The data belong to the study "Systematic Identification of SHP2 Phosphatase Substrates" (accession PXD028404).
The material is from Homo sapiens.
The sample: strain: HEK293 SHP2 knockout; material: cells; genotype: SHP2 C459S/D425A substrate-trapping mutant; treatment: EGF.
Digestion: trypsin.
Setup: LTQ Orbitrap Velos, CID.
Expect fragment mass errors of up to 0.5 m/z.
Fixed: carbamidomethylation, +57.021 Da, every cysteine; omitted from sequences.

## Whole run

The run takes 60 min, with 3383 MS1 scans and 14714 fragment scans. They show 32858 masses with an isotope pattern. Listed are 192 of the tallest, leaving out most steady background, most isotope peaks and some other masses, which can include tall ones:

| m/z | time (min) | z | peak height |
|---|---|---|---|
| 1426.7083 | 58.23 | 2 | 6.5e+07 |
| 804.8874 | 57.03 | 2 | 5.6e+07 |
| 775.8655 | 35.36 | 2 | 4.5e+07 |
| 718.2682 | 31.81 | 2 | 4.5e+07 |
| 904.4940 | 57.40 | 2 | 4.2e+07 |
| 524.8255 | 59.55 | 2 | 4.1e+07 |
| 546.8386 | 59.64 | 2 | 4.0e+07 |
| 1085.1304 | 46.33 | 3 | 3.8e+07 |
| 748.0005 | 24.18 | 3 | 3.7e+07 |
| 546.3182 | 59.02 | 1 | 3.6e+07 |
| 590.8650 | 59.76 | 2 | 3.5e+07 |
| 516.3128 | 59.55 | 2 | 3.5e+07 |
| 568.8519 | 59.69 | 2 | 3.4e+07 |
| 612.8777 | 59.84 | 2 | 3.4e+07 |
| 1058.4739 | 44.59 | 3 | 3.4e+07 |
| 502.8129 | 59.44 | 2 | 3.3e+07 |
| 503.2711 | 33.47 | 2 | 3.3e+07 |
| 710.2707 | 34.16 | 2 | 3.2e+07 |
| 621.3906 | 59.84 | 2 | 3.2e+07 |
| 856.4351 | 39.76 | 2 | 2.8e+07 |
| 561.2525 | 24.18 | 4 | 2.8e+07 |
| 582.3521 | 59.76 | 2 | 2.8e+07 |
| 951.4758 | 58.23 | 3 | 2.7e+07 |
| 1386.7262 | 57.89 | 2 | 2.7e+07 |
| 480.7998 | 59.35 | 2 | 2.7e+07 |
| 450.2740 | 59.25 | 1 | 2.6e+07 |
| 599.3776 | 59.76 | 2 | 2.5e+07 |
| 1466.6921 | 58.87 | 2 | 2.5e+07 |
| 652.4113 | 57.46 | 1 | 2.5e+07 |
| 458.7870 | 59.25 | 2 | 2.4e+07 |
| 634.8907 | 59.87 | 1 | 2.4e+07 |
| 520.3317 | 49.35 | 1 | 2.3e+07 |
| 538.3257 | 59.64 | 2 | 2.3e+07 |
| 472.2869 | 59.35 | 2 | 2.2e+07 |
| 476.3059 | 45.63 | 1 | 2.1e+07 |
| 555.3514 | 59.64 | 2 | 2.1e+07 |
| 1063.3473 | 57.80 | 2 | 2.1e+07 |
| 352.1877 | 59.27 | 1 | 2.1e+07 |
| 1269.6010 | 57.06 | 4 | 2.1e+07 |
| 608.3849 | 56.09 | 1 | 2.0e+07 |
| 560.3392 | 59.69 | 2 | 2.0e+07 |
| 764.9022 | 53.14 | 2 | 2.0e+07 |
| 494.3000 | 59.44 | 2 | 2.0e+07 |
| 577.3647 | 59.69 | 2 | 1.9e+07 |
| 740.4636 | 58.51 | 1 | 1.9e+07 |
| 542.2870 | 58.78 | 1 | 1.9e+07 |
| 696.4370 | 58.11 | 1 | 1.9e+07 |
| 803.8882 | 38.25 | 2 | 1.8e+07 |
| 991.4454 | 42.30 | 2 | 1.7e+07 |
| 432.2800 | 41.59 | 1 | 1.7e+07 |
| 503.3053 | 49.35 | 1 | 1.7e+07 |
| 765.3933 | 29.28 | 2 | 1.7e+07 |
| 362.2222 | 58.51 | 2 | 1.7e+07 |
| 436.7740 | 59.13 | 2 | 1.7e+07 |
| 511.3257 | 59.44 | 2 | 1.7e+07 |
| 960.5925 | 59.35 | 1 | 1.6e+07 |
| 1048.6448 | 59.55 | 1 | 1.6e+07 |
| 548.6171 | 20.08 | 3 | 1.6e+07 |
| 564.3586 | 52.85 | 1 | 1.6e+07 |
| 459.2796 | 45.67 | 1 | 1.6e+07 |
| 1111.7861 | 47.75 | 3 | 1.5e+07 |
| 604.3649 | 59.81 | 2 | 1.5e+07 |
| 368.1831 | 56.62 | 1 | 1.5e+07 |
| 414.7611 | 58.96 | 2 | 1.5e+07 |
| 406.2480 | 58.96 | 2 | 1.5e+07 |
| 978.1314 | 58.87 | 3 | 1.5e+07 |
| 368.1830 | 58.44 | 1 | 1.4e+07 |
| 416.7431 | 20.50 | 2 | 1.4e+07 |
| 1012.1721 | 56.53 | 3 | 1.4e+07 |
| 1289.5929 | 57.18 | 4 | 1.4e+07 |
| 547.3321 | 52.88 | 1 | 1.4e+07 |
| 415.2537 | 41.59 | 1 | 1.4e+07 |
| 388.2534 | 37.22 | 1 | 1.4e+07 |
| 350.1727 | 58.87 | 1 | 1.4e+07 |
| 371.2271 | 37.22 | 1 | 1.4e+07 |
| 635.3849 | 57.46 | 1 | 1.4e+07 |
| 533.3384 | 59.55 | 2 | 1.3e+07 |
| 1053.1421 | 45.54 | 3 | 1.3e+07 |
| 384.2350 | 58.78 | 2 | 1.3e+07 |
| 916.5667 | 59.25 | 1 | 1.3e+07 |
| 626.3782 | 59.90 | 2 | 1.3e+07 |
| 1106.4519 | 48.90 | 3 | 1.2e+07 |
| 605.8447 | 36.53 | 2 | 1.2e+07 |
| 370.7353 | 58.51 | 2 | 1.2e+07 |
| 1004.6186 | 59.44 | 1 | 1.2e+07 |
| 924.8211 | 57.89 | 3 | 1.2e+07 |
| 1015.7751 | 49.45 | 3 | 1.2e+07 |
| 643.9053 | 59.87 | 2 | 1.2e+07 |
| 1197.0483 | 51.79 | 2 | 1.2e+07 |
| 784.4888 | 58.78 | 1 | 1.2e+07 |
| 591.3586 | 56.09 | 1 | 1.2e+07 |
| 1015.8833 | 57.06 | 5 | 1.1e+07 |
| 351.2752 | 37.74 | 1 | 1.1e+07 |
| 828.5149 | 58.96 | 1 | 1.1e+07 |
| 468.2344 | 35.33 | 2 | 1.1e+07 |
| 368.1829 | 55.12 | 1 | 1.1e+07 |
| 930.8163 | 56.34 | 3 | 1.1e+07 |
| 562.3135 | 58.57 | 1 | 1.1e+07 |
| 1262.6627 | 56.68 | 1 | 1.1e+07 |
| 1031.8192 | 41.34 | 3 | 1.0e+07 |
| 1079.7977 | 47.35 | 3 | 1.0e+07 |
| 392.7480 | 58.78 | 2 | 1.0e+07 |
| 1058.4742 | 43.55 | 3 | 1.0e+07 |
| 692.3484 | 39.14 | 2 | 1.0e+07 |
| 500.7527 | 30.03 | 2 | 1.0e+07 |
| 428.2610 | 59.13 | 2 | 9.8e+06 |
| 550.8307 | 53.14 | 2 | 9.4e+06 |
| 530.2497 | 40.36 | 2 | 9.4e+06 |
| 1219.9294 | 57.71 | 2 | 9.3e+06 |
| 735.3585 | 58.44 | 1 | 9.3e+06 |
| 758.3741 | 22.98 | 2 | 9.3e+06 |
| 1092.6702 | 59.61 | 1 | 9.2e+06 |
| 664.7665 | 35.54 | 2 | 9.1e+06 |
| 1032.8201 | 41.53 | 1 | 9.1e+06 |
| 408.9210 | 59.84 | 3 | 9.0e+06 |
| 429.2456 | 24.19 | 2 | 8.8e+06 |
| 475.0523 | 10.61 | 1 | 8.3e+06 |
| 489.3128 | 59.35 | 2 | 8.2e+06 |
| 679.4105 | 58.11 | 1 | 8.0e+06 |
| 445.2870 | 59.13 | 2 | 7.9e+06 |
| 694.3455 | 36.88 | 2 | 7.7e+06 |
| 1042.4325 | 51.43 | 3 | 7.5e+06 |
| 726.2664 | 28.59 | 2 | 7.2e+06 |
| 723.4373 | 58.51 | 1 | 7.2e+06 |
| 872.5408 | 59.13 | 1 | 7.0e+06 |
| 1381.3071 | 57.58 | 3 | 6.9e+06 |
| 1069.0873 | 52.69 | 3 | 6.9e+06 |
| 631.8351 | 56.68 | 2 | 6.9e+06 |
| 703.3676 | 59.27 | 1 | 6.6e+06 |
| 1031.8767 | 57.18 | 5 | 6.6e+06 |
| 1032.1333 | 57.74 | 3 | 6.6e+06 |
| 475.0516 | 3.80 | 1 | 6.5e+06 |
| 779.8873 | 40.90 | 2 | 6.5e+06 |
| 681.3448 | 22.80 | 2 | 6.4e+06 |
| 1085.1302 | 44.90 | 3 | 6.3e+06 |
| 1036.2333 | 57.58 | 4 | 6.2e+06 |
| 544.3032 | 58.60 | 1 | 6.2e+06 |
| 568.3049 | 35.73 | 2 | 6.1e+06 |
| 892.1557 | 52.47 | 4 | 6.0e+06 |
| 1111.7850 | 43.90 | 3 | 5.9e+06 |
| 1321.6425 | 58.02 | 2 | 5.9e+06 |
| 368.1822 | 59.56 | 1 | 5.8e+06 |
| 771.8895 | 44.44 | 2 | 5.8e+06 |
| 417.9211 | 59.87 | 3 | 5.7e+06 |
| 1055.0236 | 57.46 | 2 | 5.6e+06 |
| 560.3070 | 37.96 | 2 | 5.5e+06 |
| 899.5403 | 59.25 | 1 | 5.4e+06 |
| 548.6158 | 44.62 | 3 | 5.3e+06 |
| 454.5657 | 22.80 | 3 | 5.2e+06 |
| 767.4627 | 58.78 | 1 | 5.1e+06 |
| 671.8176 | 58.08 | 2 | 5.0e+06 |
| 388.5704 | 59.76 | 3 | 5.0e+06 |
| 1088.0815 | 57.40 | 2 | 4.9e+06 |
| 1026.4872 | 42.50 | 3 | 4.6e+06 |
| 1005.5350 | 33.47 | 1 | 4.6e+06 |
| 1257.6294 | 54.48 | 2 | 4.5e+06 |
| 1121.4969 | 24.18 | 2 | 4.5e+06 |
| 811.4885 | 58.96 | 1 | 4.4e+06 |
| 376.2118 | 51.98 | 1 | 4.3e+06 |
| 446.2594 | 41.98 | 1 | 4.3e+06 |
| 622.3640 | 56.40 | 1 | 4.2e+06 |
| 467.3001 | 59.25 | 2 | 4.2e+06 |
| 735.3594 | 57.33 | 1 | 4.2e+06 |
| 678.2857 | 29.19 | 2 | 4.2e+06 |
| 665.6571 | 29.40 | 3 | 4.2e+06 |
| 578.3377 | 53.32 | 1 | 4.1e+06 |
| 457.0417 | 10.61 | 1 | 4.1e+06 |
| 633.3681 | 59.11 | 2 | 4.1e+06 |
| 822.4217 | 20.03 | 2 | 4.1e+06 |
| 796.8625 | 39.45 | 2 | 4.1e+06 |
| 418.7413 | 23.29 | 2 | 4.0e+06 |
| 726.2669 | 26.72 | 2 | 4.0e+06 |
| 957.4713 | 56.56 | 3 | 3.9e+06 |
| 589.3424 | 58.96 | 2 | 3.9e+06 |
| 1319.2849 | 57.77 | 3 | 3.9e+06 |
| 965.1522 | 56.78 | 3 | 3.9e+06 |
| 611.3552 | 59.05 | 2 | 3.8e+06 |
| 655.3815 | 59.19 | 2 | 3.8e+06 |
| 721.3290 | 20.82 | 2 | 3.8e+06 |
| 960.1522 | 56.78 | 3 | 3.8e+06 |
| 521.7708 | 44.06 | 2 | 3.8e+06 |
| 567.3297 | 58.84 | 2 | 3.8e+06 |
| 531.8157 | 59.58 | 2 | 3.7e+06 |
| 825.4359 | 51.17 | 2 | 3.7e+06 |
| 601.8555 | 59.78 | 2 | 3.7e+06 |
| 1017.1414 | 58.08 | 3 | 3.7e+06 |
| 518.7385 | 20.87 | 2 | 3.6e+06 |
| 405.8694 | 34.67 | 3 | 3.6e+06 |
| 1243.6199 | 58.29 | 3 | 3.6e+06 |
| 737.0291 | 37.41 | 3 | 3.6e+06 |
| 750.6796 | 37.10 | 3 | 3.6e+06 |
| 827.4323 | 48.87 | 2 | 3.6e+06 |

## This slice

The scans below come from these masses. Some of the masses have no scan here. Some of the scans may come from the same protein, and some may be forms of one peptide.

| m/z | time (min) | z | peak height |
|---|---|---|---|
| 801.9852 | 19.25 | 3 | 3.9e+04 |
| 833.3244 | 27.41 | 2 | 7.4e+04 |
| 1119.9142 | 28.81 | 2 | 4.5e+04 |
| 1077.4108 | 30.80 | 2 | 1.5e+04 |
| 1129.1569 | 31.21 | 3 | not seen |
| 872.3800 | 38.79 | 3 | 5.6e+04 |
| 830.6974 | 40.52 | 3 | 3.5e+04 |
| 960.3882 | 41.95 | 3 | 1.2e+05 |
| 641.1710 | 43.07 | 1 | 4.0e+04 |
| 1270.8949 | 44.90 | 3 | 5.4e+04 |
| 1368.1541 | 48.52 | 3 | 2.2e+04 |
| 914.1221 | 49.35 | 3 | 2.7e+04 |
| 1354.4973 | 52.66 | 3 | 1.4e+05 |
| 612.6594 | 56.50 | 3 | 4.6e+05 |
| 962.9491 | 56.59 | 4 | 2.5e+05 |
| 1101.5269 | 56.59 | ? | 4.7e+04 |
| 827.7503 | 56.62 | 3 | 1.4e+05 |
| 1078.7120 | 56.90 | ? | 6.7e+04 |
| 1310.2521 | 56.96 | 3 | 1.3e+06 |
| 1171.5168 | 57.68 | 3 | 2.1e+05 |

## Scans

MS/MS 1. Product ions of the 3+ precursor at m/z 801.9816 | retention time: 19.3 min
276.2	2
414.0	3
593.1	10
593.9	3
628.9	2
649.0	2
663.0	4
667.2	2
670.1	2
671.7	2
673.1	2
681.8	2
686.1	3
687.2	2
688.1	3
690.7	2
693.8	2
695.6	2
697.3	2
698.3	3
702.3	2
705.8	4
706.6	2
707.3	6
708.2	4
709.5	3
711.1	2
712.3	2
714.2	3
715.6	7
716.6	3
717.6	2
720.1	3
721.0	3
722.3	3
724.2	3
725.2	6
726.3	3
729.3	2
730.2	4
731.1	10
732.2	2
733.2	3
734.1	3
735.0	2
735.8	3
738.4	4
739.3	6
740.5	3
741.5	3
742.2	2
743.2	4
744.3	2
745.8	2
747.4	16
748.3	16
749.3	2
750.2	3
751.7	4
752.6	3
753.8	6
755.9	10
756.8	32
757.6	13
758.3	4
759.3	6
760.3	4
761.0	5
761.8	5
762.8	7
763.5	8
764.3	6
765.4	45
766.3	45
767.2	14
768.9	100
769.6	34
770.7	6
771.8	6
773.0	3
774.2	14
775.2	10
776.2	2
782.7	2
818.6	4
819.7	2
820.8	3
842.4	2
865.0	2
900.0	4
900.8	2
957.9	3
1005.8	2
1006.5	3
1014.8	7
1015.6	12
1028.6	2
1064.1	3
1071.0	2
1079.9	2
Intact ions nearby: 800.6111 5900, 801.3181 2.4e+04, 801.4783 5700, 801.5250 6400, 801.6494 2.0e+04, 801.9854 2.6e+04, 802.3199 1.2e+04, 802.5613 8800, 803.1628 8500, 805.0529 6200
Fragment assignments:
276.2 → y2 +EK
750.2 → y6
593.1 → b10^2
769.6 → b13^2 +AS(+79.97)D
663.0 → b12-98^2
842.4 → b15-98^2
900.0 → b16-98^2
768.9 → precursor-98^3
Peptide candidates: {"GRLVREDENDAS(+79.97)DDEDDDEK as its M+2 isotope": "65%", "GRLVREDEN(+0.98)DAS(+79.97)DDEDDDEK as its M+1 isotope": "30%"}
The 1 Da shift has two readings: isotope or deamidation.
Protein: PAX3- and PAX7-binding protein 1 (PAXBP1, Q9Y5B6)

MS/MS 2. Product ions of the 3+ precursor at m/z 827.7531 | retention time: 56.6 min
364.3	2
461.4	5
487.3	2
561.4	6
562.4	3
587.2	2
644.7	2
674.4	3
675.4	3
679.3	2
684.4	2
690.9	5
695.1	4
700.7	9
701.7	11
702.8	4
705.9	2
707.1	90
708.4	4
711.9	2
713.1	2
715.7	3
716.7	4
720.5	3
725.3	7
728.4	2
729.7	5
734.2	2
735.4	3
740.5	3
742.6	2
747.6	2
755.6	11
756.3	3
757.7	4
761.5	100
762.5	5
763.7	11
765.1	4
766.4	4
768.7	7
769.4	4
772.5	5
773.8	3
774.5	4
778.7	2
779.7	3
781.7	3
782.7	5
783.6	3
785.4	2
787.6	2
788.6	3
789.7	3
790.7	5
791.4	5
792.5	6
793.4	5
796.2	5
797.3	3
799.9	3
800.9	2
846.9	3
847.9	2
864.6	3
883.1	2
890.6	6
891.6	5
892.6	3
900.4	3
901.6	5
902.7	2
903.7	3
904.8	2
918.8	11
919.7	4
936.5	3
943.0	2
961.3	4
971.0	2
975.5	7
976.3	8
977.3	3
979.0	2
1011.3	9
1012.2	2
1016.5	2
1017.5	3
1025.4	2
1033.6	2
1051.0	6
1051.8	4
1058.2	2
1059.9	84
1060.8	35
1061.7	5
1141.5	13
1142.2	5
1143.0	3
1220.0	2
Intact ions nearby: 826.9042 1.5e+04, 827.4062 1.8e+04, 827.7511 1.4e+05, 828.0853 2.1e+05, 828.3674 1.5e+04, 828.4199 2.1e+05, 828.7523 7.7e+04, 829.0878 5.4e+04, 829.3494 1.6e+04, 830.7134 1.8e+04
Fragment assignments:
561.4 → y5
788.6 → y7 +NI
918.8 → y17^2
1011.3 → y19^2 +AN
1059.9 → y20^2 +P
707.1 → y20^3
1141.5 → y21^2 +Y
761.5 → y21^3
364.3 → b3 +AEY
461.4 → b4 +P
1033.6 → b11
562.4 → y5 isotope
Peptide candidates: {"AEYPANGSGADRIYDLNIPAFVK": "99%"}
Protein: Cytoplasmic protein NCK2 (NCK2, O43639)

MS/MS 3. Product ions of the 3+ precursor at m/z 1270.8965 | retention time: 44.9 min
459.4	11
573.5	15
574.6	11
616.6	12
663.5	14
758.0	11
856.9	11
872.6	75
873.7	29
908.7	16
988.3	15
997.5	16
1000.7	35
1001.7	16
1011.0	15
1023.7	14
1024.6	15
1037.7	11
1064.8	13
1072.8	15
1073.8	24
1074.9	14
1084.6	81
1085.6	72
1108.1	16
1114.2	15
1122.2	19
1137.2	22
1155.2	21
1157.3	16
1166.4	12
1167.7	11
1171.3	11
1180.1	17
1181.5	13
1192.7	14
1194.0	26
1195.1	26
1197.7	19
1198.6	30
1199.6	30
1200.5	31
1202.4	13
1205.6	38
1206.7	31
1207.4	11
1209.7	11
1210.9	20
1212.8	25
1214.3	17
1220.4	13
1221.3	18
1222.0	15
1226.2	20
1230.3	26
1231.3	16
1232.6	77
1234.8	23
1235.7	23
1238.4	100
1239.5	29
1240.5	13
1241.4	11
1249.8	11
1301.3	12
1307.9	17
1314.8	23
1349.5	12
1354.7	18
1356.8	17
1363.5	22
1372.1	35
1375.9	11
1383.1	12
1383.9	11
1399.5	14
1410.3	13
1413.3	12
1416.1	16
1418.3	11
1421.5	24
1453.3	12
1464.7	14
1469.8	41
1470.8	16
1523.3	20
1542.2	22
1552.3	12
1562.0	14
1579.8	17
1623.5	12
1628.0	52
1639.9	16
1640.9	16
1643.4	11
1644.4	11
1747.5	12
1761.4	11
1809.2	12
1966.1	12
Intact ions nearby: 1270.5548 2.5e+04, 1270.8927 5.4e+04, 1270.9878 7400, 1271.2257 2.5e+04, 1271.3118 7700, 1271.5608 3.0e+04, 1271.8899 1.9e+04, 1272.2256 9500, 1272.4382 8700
Fragment assignments:
459.4 → y5
573.5 → y6 +N
872.6 → y9 +PTT
1084.6 → y11 +PD
1197.7 → y12 +L
663.5 → y13^2 +Q
1469.8 → y15 +SG
1639.9 → y17 +AV
1209.7 → y23^2
1192.7 → b10
1171.3 → b20^2
1200.5 → y23-18^2
1418.3 → y28-98^2
1072.8 → b19-98^2
1205.6 → b21-18^2
1194.0 → b22-98^2
1314.8 → b24-98^2
1363.5 → b25-98^2 or b24^2
1238.4 → precursor-98^3
873.7 → y9 isotope
1470.8 → y15 isotope
1640.9 → y17 isotope
Peptide candidates: {"KYTLENKEEGSLS(+79.97)DT(+79.97)EADAVSGQLPDPTTNPSAGK as its M+1 isotope": "15%", "KYTLENKEEGS(+79.97)LSDT(+79.97)EADAVSGQLPDPTTNPSAGK as its M+1 isotope": "10%", "KYTLENKEEGS(+79.97)LS(+79.97)DTEADAVSGQLPDPTTNPSAGK as its M+1 isotope": "10%", "KY(+79.97)T(+79.97)LENKEEGSLSDTEADAVSGQLPDPTTNPSAGK as its M+1 isotope": "10%", "other": "55%"}
The fragments leave the site open.
Protein: Leucine-rich repeat-containing protein 47 (LRRC47, Q8N1G4), if the peptide is right

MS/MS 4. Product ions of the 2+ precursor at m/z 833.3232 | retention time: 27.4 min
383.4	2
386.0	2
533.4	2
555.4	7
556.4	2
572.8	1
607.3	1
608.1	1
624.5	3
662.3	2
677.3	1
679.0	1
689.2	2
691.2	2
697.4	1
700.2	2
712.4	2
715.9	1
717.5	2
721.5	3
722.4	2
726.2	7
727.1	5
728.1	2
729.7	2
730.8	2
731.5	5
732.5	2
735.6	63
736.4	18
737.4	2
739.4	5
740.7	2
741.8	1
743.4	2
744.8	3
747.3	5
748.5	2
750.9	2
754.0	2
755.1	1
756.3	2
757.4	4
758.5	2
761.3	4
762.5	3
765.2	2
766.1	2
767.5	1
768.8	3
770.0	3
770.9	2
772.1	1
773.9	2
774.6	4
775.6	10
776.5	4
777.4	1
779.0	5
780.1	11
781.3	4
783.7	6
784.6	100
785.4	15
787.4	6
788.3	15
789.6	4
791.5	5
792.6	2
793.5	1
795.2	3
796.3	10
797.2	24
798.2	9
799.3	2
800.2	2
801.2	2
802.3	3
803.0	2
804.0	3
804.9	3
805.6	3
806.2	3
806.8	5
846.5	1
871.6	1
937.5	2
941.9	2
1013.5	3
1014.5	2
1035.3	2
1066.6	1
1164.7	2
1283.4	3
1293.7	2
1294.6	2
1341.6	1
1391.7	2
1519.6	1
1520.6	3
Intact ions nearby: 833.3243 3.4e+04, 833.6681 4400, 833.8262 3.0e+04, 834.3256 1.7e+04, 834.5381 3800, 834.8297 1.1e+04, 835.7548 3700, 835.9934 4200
Fragment assignments:
533.4 → y4
1283.4 → y10
555.4 → b5
731.5 → y6-98
1013.5 → y8-98
624.5 → b6-98
739.4 → b7-98
784.6 → precursor-98^2
556.4 → b5 isotope
732.5 → y6-98 isotope
1014.5 → y8-98 isotope
Peptide candidates: {"RLLGDS(+79.97)DS(+79.97)EEEQK": "99%"}
Protein: HIRA-interacting protein 3 (HIRIP3, Q9BW71)

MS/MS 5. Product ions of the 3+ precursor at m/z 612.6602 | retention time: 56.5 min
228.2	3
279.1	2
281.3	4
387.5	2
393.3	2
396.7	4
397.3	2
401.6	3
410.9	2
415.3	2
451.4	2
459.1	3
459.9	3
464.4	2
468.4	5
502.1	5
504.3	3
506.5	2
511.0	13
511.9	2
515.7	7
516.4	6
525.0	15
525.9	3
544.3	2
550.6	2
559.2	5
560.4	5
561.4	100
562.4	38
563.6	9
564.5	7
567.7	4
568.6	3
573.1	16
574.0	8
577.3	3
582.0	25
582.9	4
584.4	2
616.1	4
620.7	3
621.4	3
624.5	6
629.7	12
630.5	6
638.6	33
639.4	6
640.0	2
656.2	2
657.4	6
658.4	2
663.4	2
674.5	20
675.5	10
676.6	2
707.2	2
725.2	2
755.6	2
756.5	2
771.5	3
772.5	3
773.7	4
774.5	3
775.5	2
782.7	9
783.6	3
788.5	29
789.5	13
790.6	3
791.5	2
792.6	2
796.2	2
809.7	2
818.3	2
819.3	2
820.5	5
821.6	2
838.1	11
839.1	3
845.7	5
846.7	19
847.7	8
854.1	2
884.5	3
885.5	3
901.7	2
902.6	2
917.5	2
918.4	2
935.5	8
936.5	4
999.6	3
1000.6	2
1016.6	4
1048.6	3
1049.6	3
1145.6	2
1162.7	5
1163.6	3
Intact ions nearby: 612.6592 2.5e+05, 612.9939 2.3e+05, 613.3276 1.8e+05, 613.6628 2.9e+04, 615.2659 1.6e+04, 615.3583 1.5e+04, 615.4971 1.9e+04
Fragment assignments:
464.4 → y4
561.4 → y5 +P
674.5 → y6 +I
788.5 → y7 +N
901.7 → y8 +L
1016.6 → y9 +D
782.7 → y13^2
846.7 → y15^2 +GA
657.4 → b7
820.5 → b8 +Y
935.5 → b9 +D
468.4 → b9^2
1048.6 → b10 +L
525.0 → b10^2
582.0 → b11^2 +N
638.6 → b12^2 +I
771.5 → y7-17
917.5 → b9-18
573.1 → b11-18^2
629.7 → b12-18^2
562.4 → y5 isotope
658.4 → b7 isotope
675.5 → y6 isotope
789.5 → y7 isotope
821.6 → b8 isotope
936.5 → b9 isotope
1049.6 → b10 isotope
Peptide candidates: {"GSGADRIYDLNIPAFVK": "99%"}
Protein: Cytoplasmic protein NCK2 (NCK2, O43639)

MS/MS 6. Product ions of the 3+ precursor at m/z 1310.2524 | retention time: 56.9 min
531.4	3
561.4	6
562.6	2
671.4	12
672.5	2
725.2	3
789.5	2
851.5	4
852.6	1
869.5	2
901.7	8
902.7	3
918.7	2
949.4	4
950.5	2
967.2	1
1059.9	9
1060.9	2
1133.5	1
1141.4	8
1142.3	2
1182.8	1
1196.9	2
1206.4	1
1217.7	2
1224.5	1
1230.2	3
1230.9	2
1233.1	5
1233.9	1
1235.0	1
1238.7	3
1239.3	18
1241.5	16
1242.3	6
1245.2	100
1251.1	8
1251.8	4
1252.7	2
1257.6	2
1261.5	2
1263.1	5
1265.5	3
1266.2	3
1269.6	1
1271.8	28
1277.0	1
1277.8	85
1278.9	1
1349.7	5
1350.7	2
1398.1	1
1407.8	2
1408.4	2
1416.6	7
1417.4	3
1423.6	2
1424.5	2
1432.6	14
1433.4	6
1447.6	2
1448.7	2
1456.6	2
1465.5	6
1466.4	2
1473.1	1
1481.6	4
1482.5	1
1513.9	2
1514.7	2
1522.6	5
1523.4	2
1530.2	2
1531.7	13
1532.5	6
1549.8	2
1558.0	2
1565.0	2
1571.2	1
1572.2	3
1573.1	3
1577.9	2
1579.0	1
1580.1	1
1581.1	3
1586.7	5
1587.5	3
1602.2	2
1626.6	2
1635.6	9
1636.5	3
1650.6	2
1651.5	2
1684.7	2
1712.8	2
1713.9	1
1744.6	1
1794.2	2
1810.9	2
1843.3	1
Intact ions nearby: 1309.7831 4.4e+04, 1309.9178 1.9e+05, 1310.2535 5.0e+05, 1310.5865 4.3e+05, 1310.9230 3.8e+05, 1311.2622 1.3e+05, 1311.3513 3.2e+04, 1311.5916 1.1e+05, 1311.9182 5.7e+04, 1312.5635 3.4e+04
Against scan 2, the neutral mass is about 1447.50 Da heavier. The peaks in common include that scan's y5, y17^2, y20^2 and y21^2.
Fragment assignments:
561.4 → y5
901.7 → y8 +LNI
725.2 → y12^2
918.7 → y17^2
1059.9 → y20^2 +PAN(+0.98)
1141.4 → y21^2 +Y
1481.6 → y27^2
531.4 → b5
1432.6 → y27-98^2
1531.7 → y29-98^2
671.4 → b7-98
949.4 → b9-18
1712.8 → b16-98
1465.5 → b28-98^2
1522.6 → b29-98^2
1635.6 → b31-98^2
1277.8 → precursor-98^3
562.6 → y5 isotope
672.5 → b7-98 isotope
902.7 → y8 isotope
950.5 → b9-18 isotope
1713.9 → b16-98 isotope
Peptide candidates: {"TSARDAS(+79.97)PTPS(+79.97)TDAEYPAN(+0.98)GSGADRIYDLNIPAFVK": "85%", "TSARDAS(+79.97)PTPS(+79.97)TDAEYPANGSGADRIYDLN(+0.98)IPAFVK": "5%"}
Protein: Cytoplasmic protein NCK2 (NCK2, O43639)

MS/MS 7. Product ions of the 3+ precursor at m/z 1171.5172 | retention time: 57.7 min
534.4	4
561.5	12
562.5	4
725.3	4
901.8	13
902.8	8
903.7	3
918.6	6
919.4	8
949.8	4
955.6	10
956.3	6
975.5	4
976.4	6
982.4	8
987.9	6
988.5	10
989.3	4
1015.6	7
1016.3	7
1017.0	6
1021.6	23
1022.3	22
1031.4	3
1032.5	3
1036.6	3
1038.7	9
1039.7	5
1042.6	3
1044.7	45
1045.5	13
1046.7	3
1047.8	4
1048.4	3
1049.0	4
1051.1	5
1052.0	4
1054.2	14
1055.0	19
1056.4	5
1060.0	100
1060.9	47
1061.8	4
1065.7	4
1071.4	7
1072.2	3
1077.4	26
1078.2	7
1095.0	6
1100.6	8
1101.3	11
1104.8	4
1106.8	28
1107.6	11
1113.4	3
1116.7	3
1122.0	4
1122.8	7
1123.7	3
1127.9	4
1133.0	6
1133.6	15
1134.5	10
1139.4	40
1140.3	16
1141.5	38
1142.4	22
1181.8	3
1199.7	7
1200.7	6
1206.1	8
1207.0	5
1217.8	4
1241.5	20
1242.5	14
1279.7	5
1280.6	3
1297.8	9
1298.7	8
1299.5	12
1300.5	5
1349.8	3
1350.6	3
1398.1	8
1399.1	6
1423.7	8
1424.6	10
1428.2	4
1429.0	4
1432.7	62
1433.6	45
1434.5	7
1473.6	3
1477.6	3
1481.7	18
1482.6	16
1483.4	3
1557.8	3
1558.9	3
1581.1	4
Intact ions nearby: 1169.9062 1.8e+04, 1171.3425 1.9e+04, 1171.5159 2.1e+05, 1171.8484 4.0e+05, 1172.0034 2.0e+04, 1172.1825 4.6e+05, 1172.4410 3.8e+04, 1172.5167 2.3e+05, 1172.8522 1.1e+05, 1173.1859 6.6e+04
Fragment assignments:
561.5 → y5
918.6 → y17^2
1060.0 → y20^2 +PAN
1141.5 → y21^2 +Y
1241.5 → y23^2 +AE
1432.7 → y26^2 +S(+79.97)TD
1481.7 → y27^2 +P
1054.2 → y29^3 +PT
1021.6 → y28^3 or y29-98^3
562.5 → y5 isotope
Peptide candidates: {"DAS(+79.97)PTPS(+79.97)TDAEYPANGSGADRIYDLNIPAFVK": "40%", "DAS(+79.97)PT(+79.97)PSTDAEYPANGSGADRIYDLNIPAFVK": "30%", "DAS(+79.97)PTPST(+79.97)DAEYPANGSGADRIYDLNIPAFVK": "10%", "other": "20%"}
The fragments leave the site open.
Protein: Cytoplasmic protein NCK2 (NCK2, O43639)

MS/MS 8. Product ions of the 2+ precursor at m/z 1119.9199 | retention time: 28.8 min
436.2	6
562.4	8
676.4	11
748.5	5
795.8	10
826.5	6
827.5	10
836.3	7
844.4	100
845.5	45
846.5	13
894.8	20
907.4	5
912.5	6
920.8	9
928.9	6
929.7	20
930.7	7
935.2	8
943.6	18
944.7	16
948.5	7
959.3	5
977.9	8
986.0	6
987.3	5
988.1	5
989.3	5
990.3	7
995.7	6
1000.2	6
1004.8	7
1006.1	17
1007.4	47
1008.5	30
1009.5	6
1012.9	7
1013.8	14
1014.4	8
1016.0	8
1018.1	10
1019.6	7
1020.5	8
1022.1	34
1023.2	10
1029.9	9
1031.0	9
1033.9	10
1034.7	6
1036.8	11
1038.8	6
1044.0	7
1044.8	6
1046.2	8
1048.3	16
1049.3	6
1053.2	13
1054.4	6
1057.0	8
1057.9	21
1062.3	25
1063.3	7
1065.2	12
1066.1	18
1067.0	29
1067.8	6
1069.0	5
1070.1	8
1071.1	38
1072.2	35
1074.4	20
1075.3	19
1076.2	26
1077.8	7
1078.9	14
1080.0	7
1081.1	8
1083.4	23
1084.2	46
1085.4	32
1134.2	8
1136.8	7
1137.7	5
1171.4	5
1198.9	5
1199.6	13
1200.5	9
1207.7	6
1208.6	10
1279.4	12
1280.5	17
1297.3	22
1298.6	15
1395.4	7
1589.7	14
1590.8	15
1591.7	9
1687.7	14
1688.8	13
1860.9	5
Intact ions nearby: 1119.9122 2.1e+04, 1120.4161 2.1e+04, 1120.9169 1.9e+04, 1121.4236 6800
Fragment assignments:
562.4 → y6
676.4 → y7 +N
844.4 → y9 +PA
1007.4 → y10 +Y
1207.7 → y12 +AE
1687.7 → y16
943.6 → y18^2 +PT
1395.4 → b12
826.5 → y9-18
990.3 → y10-17
1589.7 → y16-98
977.9 → y19-98^2
1014.4 → b9-18
1297.3 → b12-98
795.8 → y15^2 or y16-98^2
894.8 → y17^2 or y18-98^2
1071.1 → precursor-98^2
845.5 → y9 isotope
1008.5 → y10 isotope
1688.8 → y16 isotope
Peptide candidates: {"DAS(+79.97)PTPS(+79.97)TDAEYPANGSGADR": "65%", "DAS(+79.97)PTPST(+79.97)DAEYPANGSGADR": "30%"}
The fragments leave the site open.
Protein: Cytoplasmic protein NCK2 (NCK2, O43639)

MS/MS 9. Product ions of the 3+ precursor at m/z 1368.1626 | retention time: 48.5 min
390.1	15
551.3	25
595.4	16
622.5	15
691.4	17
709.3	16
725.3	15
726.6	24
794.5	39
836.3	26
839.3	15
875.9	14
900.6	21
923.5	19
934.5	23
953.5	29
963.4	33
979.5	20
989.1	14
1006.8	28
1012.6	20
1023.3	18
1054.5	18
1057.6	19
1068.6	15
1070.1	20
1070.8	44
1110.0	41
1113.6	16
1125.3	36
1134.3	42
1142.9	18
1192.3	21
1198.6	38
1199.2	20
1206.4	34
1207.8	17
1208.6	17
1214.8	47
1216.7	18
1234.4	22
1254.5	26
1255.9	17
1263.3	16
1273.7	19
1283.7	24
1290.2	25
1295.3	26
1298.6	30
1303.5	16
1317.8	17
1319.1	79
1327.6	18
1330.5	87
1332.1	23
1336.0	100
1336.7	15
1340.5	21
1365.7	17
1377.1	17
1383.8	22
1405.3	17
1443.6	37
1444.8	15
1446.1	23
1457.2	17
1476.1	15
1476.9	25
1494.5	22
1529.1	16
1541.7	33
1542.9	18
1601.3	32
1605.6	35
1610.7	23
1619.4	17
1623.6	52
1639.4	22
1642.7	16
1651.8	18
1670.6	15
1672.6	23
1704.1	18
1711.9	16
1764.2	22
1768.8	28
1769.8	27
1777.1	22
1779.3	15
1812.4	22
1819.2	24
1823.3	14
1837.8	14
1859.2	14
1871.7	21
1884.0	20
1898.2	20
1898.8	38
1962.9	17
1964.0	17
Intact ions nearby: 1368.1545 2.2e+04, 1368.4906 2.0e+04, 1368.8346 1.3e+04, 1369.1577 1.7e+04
Fragment assignments:
794.5 → y7
923.5 → y8 +E
1642.7 → y26^2
1764.2 → y28^2 +DQ
1837.8 → y29^2 +F
1214.8 → b9
1768.8 → b13
1070.8 → b16^2 +ENQ
1777.1 → b27^2
1365.7 → y12-98
1494.5 → y13-98
1623.6 → y14-98
1068.6 → b8-17
1283.7 → b10-98
836.3 → b13-98^2
900.6 → b14-98^2
1057.6 → a8
691.4 → b5 or b10^2
1541.7 → b24-98^2 or b12-98
1670.6 → b26-98^2 or b13-98
1336.0 → precursor-98^3
1769.8 → b13 isotope
Peptide candidates: {"WELFDQHEES(+79.97)EEEENQNQEEES(+79.97)EDEEDTQSSK": "95%"}
Protein: U2 snRNP-associated SURP motif-containing protein (U2SURP, O15042)

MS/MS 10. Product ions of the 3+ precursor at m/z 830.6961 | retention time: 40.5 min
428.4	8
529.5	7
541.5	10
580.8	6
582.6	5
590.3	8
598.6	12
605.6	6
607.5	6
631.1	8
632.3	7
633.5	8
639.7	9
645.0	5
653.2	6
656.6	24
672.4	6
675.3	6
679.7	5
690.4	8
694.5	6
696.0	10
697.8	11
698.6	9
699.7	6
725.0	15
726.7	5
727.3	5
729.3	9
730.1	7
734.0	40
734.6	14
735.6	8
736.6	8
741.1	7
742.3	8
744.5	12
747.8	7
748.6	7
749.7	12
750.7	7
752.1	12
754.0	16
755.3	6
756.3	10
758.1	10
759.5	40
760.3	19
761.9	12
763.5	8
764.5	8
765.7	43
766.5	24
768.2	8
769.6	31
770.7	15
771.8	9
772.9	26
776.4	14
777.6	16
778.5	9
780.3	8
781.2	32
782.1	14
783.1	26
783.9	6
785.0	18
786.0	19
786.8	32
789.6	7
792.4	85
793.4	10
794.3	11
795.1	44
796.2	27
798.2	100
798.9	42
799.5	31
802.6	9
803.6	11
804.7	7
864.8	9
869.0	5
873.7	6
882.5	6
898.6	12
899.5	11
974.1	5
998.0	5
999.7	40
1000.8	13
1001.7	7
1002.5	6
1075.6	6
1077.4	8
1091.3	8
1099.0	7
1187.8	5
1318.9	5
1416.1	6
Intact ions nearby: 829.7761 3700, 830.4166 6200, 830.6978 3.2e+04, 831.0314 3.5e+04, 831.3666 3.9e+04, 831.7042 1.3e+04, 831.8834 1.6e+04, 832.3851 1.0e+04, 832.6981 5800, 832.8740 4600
Fragment assignments:
428.4 → y4
541.5 → y5 +L
656.6 → y6 +D
769.6 → y7 +L
898.6 → y8 +E
999.7 → y9 +T
765.7 → b6
1075.6 → b18^2
869.0 → b15-98^2
798.2 → precursor-98^3
766.5 → b6 isotope
770.7 → y7 isotope
1000.8 → y9 isotope
Peptide candidates: {"LLRS(+79.97)QSESS(+79.97)DEVTELDLSHGK": "40%", "LLRSQS(+79.97)ESS(+79.97)DEVTELDLSHGK": "35%", "LLRS(+79.97)QSES(+79.97)SDEVTELDLSHGK": "10%", "LLRSQS(+79.97)ES(+79.97)SDEVTELDLSHGK": "10%"}
The fragments leave the site open.
Protein: C2 domain-containing protein 5 (C2CD5, Q86YS7)

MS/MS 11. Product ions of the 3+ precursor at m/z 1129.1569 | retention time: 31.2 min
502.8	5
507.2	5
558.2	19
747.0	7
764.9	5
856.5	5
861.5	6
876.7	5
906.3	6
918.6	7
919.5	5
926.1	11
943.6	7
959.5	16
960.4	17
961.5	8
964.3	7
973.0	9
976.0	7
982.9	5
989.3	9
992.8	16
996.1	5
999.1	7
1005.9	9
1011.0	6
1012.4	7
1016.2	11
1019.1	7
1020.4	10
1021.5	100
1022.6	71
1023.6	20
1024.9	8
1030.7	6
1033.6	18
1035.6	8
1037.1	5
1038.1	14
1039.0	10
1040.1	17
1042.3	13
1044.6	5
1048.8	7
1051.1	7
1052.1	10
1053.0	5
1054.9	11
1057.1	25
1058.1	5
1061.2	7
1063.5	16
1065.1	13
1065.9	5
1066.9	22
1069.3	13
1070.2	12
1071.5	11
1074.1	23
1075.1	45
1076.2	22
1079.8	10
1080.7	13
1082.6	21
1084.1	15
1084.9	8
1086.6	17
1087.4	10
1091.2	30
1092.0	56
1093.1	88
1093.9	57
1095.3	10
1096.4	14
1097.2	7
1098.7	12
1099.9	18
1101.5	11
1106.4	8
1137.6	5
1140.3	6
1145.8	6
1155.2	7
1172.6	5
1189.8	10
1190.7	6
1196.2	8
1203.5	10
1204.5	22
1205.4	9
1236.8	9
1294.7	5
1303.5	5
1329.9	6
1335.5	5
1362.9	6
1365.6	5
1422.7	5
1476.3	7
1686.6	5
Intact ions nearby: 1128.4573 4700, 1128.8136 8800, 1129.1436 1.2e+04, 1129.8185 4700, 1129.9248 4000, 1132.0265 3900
Fragment assignments:
558.2 → y5
989.3 → y10
1091.2 → y21^2
1155.2 → y22^2 +Q
861.5 → b7
960.4 → b8 +V
1075.1 → b9 +D
1203.5 → b10 +Q
926.1 → b16^2
1362.9 → b25^2
1172.6 → y12-17
876.7 → b16-98^2
1024.9 → b18-18^2
1048.8 → b19-98^2
1042.3 → y20^2 or y21-98^2
1189.8 → y12 or b21-17^2
961.5 → b8 isotope
1076.2 → b9 isotope
Peptide candidates: {"REESPM(+15.99)DVDQPS(+79.97)PSAQDTQSIASDGTPQGEK as its M+2 isotope": "45%", "REESPM(+15.99)DVDQPSPS(+79.97)AQDTQSIASDGTPQGEK as its M+2 isotope": "25%", "REESPM(+15.99)DVDQPSPSAQDTQSIAS(+79.97)DGTPQGEK as its M+2 isotope": "5%", "REESPM(+15.99)DVDQPSPSAQDTQSIASDGT(+79.97)PQGEK as its M+2 isotope": "5%", "other": "20%"}
The fragments leave the site open.
Protein: E3 ubiquitin-protein ligase HUWE1 (HUWE1, Q7Z6Z7), if the peptide is right

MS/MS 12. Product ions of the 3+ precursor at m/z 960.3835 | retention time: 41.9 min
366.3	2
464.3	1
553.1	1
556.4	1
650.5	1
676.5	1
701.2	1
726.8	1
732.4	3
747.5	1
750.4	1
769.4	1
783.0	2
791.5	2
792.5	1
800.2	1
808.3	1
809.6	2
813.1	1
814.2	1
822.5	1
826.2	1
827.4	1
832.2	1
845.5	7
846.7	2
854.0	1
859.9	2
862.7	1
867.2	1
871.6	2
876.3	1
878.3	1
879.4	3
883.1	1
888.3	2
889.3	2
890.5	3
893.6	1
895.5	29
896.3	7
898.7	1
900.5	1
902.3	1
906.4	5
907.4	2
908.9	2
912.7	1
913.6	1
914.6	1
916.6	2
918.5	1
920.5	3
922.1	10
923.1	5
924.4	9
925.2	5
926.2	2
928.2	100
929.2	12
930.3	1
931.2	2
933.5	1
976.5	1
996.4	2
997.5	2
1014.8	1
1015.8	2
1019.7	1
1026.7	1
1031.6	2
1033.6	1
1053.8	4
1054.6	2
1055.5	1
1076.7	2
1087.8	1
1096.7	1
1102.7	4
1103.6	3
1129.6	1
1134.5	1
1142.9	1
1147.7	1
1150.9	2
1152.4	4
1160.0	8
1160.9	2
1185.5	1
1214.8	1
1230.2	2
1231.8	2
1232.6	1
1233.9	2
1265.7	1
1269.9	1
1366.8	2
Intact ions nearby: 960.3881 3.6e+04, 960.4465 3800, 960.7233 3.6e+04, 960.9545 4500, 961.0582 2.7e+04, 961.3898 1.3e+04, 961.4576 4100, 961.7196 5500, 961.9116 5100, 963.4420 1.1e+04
Fragment assignments:
732.4 → y6
845.5 → y7 +L
1102.7 → y10 +AAD
1231.8 → y11 +E
922.1 → y16^2
809.6 → b7
924.4 → b8 +D
889.3 → b15^2
1160.0 → b21^2
906.4 → b8-18
1053.8 → b20-98^2
928.2 → precursor-98^3
907.4 → b8-18 isotope
925.2 → b8 isotope
1103.6 → y10 isotope
1232.6 → y11 isotope
Peptide candidates: {"RSAS(+79.97)PDDDLGSS(+79.97)NWEAADLGNEERK": "45%", "RSAS(+79.97)PDDDLGS(+79.97)SNWEAADLGNEERK": "35%", "RS(+79.97)ASPDDDLGSS(+79.97)NWEAADLGNEERK": "10%", "RS(+79.97)ASPDDDLGS(+79.97)SNWEAADLGNEERK": "5%"}
The fragments leave the site open.
Protein: Small acidic protein (SMAP, O00193)

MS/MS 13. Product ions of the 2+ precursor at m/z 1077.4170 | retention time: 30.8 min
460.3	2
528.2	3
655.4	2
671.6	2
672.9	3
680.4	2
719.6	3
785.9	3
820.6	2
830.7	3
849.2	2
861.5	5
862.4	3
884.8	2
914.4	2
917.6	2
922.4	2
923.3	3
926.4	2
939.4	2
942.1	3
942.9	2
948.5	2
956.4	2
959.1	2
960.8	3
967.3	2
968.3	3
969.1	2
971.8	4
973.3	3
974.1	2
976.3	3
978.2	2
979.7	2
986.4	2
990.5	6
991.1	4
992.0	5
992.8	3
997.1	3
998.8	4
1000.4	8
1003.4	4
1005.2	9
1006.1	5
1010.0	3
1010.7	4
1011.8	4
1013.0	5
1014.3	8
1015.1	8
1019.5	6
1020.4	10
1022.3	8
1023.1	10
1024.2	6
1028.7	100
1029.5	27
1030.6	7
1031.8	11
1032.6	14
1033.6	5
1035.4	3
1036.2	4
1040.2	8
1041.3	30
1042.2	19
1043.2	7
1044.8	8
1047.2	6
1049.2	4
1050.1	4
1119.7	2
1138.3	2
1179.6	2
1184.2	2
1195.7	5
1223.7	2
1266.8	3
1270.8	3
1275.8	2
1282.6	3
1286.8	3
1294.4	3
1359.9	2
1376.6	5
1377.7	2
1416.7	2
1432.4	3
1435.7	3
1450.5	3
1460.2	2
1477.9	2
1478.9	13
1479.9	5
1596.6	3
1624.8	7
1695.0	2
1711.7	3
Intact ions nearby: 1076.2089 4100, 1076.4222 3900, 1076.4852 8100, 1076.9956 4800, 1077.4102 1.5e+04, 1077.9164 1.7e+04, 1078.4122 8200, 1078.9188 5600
Fragment assignments:
1035.4 → y8
861.5 → b7
990.5 → b8 +E
1376.6 → b11 +EEQ
1596.6 → b13 +GY
1711.7 → b14 +D
460.3 → y4-98
680.4 → y6-98
1416.7 → b12-17
1028.7 → precursor-98^2
862.4 → b7 isotope
1377.7 → b11 isotope
Peptide candidates: {"(-17.03)-QVTRDYDEEEQGYDS(+79.97)EK": "99%"}
Protein: Serine/arginine-rich splicing factor 11 (SRSF11, Q05519)

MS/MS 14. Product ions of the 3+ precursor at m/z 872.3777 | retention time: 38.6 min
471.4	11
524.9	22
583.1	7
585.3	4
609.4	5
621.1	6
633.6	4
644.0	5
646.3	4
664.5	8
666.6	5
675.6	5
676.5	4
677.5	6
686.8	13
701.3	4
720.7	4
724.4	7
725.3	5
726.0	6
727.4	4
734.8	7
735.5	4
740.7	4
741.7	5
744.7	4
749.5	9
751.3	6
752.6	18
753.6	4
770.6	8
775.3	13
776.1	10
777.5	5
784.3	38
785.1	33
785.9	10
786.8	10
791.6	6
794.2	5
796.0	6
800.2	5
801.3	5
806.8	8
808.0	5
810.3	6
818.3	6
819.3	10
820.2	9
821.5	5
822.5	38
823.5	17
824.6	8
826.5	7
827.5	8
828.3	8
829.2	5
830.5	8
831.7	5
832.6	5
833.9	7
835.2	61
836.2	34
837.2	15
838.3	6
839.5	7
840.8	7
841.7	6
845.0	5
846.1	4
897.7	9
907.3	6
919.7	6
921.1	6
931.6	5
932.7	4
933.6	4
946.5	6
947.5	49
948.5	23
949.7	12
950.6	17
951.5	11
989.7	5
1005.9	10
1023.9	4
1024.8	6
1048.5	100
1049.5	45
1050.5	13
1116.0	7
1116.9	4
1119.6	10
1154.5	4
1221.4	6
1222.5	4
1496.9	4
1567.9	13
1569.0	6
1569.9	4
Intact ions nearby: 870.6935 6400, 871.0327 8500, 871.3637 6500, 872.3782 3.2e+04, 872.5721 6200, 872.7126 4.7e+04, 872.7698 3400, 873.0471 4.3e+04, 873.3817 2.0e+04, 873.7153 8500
Fragment assignments:
471.4 → y5
822.5 → y8 +PSS(+79.97)
951.5 → y9 +E
1048.5 → y10 +P
524.9 → y10^2
1119.6 → y11 +A
786.8 → y15^2
835.2 → y16^2 +P
664.5 → b6
751.3 → b7 +S
947.5 → b9 +PV
675.6 → b13^2
1496.9 → b14 +F
1567.9 → b15 +A
784.3 → b15^2
897.7 → b17^2 +PE
989.7 → b19^2 +PS
724.4 → y8-98
950.6 → y10-98
646.3 → b6-18
823.5 → y8 isotope
948.5 → b9 isotope
1049.5 → y10 isotope
1569.0 → b15 isotope
Peptide candidates: {"SRSAM(+15.99)DSPVPASM(+15.99)FAPEPSS(+79.97)PGAAR": "85%", "SRSAM(+15.99)DSPVPASM(+15.99)FAPEPS(+79.97)SPGAAR": "10%"}
The fragments leave the site open.
Protein: GTP-binding protein 1 (GTPBP1, O00178)

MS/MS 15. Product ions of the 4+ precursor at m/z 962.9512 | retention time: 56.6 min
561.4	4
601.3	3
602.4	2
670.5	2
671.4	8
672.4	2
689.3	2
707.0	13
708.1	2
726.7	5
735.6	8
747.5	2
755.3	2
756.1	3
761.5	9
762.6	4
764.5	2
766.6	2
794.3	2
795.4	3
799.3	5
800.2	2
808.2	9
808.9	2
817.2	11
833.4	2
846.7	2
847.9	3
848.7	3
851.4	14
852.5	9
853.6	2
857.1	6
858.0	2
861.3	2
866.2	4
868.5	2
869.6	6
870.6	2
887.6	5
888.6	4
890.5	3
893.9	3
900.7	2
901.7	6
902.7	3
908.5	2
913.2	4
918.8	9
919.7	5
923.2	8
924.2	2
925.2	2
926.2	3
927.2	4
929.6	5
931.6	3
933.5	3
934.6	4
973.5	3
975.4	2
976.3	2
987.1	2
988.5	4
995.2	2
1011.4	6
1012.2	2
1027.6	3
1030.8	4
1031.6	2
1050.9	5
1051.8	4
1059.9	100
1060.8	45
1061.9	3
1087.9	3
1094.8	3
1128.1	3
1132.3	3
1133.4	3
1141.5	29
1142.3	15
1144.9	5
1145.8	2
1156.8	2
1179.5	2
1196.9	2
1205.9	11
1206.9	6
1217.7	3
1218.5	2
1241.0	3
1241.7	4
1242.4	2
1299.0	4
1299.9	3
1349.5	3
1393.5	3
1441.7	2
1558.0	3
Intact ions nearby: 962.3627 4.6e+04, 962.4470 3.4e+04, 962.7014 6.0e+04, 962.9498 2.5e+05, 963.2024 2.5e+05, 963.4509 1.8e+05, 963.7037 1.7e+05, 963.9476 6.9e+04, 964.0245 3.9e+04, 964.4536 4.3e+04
Relative to scan 6, this peptide measures about 79.96 Da lighter. Recurring here: that scan's y5, y17^2, y20^2 and y21^2.
Fragment assignments:
561.4 → y5
918.8 → y17^2
1059.9 → y20^2 +PAN(+0.98)
707.0 → y20^3
1141.5 → y21^2 +Y
761.5 → y21^3
1205.9 → y22^2 +E
689.3 → b7
887.6 → b9 +PT
817.2 → b16-98^2
987.1 → b20-98^2
Peptide candidates: {"TSARDASPTPS(+79.97)TDAEYPAN(+0.98)GSGADRIYDLNIPAFVK": "70%", "TSARDASPTPS(+79.97)TDAEYPANGSGADRIYDLN(+0.98)IPAFVK": "10%", "other": "20%"}
Protein: Cytoplasmic protein NCK2 (NCK2, O43639), if the peptide is right

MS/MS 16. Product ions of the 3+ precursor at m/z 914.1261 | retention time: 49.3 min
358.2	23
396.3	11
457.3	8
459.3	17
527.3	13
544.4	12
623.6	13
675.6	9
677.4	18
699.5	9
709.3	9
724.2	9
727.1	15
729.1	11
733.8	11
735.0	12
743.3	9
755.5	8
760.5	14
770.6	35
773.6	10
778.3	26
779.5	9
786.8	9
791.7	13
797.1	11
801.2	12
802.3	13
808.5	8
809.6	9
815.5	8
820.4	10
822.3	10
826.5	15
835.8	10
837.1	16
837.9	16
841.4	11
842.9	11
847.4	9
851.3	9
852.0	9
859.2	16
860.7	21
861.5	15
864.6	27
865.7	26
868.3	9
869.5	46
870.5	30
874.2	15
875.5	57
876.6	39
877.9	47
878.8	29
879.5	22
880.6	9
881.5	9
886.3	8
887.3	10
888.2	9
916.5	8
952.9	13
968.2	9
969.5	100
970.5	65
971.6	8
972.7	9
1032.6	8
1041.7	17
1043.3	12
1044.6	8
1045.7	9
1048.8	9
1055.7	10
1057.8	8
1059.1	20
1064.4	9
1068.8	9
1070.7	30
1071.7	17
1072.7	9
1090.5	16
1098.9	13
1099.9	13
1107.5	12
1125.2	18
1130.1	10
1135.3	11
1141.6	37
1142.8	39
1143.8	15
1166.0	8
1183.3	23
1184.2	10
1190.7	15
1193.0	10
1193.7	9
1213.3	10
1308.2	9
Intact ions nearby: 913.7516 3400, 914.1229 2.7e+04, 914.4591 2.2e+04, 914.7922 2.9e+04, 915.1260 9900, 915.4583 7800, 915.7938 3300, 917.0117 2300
Fragment assignments:
358.2 → y3 +PNK
457.3 → y4 +V
544.4 → y5 +S
969.5 → y9
1070.7 → y10 +T
1141.6 → y11 +A
727.1 → y14^2 +PTI
1107.5 → y20^2
1142.8 → b22^2
808.5 → y23-18^3
527.3 → b6 or y5-17
886.3 → b18-98^2 or b17^2
970.5 → y9 isotope
1071.7 → y10 isotope
Peptide candidates: {"LSVGAVS(+79.97)S(+79.97)KPTTPTIATPQTVSVPNK": "65%", "LSVGAVS(+79.97)SKPTT(+79.97)PTIATPQTVSVPNK": "5%", "LSVGAVS(+79.97)SKPT(+79.97)TPTIATPQTVSVPNK": "5%", "other": "25%"}
The fragments leave the site open.
Protein: Transcription initiation factor TFIID subunit 9B (TAF9B, Q9HBM6), if the peptide is right

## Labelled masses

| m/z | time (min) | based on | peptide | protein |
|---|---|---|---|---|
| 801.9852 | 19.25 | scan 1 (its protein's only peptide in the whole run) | GRLVREDENDAS(+79.97)DDEDDDEK as its M+2 isotope (uncertain) | PAXBP1 (rests on one peptide) |
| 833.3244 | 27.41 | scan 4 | RLLGDS(+79.97)DS(+79.97)EEEQK | HIRIP3 |
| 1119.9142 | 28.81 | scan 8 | DAS(+79.97)PTPS(+79.97)TDAEYPANGSGADR (site uncertain) | NCK2 |
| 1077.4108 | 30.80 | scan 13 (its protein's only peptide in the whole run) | (-17.03)-QVTRDYDEEEQGYDS(+79.97)EK | SRSF11 (rests on one peptide) |
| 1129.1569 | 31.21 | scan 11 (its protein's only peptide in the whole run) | REESPM(+15.99)DVDQPS(+79.97)PSAQDTQSIASDGTPQGEK as its M+2 isotope (only a guess) | HUWE1, if the peptide is right (rests on one peptide) |
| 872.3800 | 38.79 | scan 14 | SRSAM(+15.99)DSPVPASM(+15.99)FAPEPSS(+79.97)PGAAR (site uncertain) | GTPBP1 |
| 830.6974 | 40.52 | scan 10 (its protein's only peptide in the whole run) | LLRS(+79.97)QSESS(+79.97)DEVTELDLSHGK (site uncertain) | C2CD5 (rests on one peptide) |
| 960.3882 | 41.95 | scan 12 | RSAS(+79.97)PDDDLGSS(+79.97)NWEAADLGNEERK (site uncertain) | SMAP |
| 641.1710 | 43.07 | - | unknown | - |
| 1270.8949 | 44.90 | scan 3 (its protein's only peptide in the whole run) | KYTLENKEEGSLS(+79.97)DT(+79.97)EADAVSGQLPDPTTNPSAGK as its M+1 isotope (only a guess) | LRRC47, if the peptide is right (rests on one peptide) |
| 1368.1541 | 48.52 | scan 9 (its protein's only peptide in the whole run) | WELFDQHEES(+79.97)EEEENQNQEEES(+79.97)EDEEDTQSSK | U2SURP (rests on one peptide) |
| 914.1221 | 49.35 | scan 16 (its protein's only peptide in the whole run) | LSVGAVS(+79.97)S(+79.97)KPTTPTIATPQTVSVPNK (uncertain) | TAF9B, if the peptide is right (rests on one peptide) |
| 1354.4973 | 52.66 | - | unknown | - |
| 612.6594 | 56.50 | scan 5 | GSGADRIYDLNIPAFVK | NCK2 |
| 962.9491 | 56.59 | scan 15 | TSARDASPTPS(+79.97)TDAEYPAN(+0.98)GSGADRIYDLNIPAFVK (uncertain) | NCK2, if the peptide is right |
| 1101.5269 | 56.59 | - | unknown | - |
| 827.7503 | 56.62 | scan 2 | AEYPANGSGADRIYDLNIPAFVK | NCK2 |
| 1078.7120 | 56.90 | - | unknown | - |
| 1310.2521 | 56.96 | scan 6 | TSARDAS(+79.97)PTPS(+79.97)TDAEYPAN(+0.98)GSGADRIYDLNIPAFVK | NCK2 |
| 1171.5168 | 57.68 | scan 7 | DAS(+79.97)PTPS(+79.97)TDAEYPANGSGADRIYDLNIPAFVK (site uncertain) | NCK2 |

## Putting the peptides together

- Scans 2, 5, 6, 7 and 8: 5 peptides of Cytoplasmic protein NCK2 (NCK2, O43639). These scans cover residues 84-119 of its 380 residues. Scan 15 may belong here too.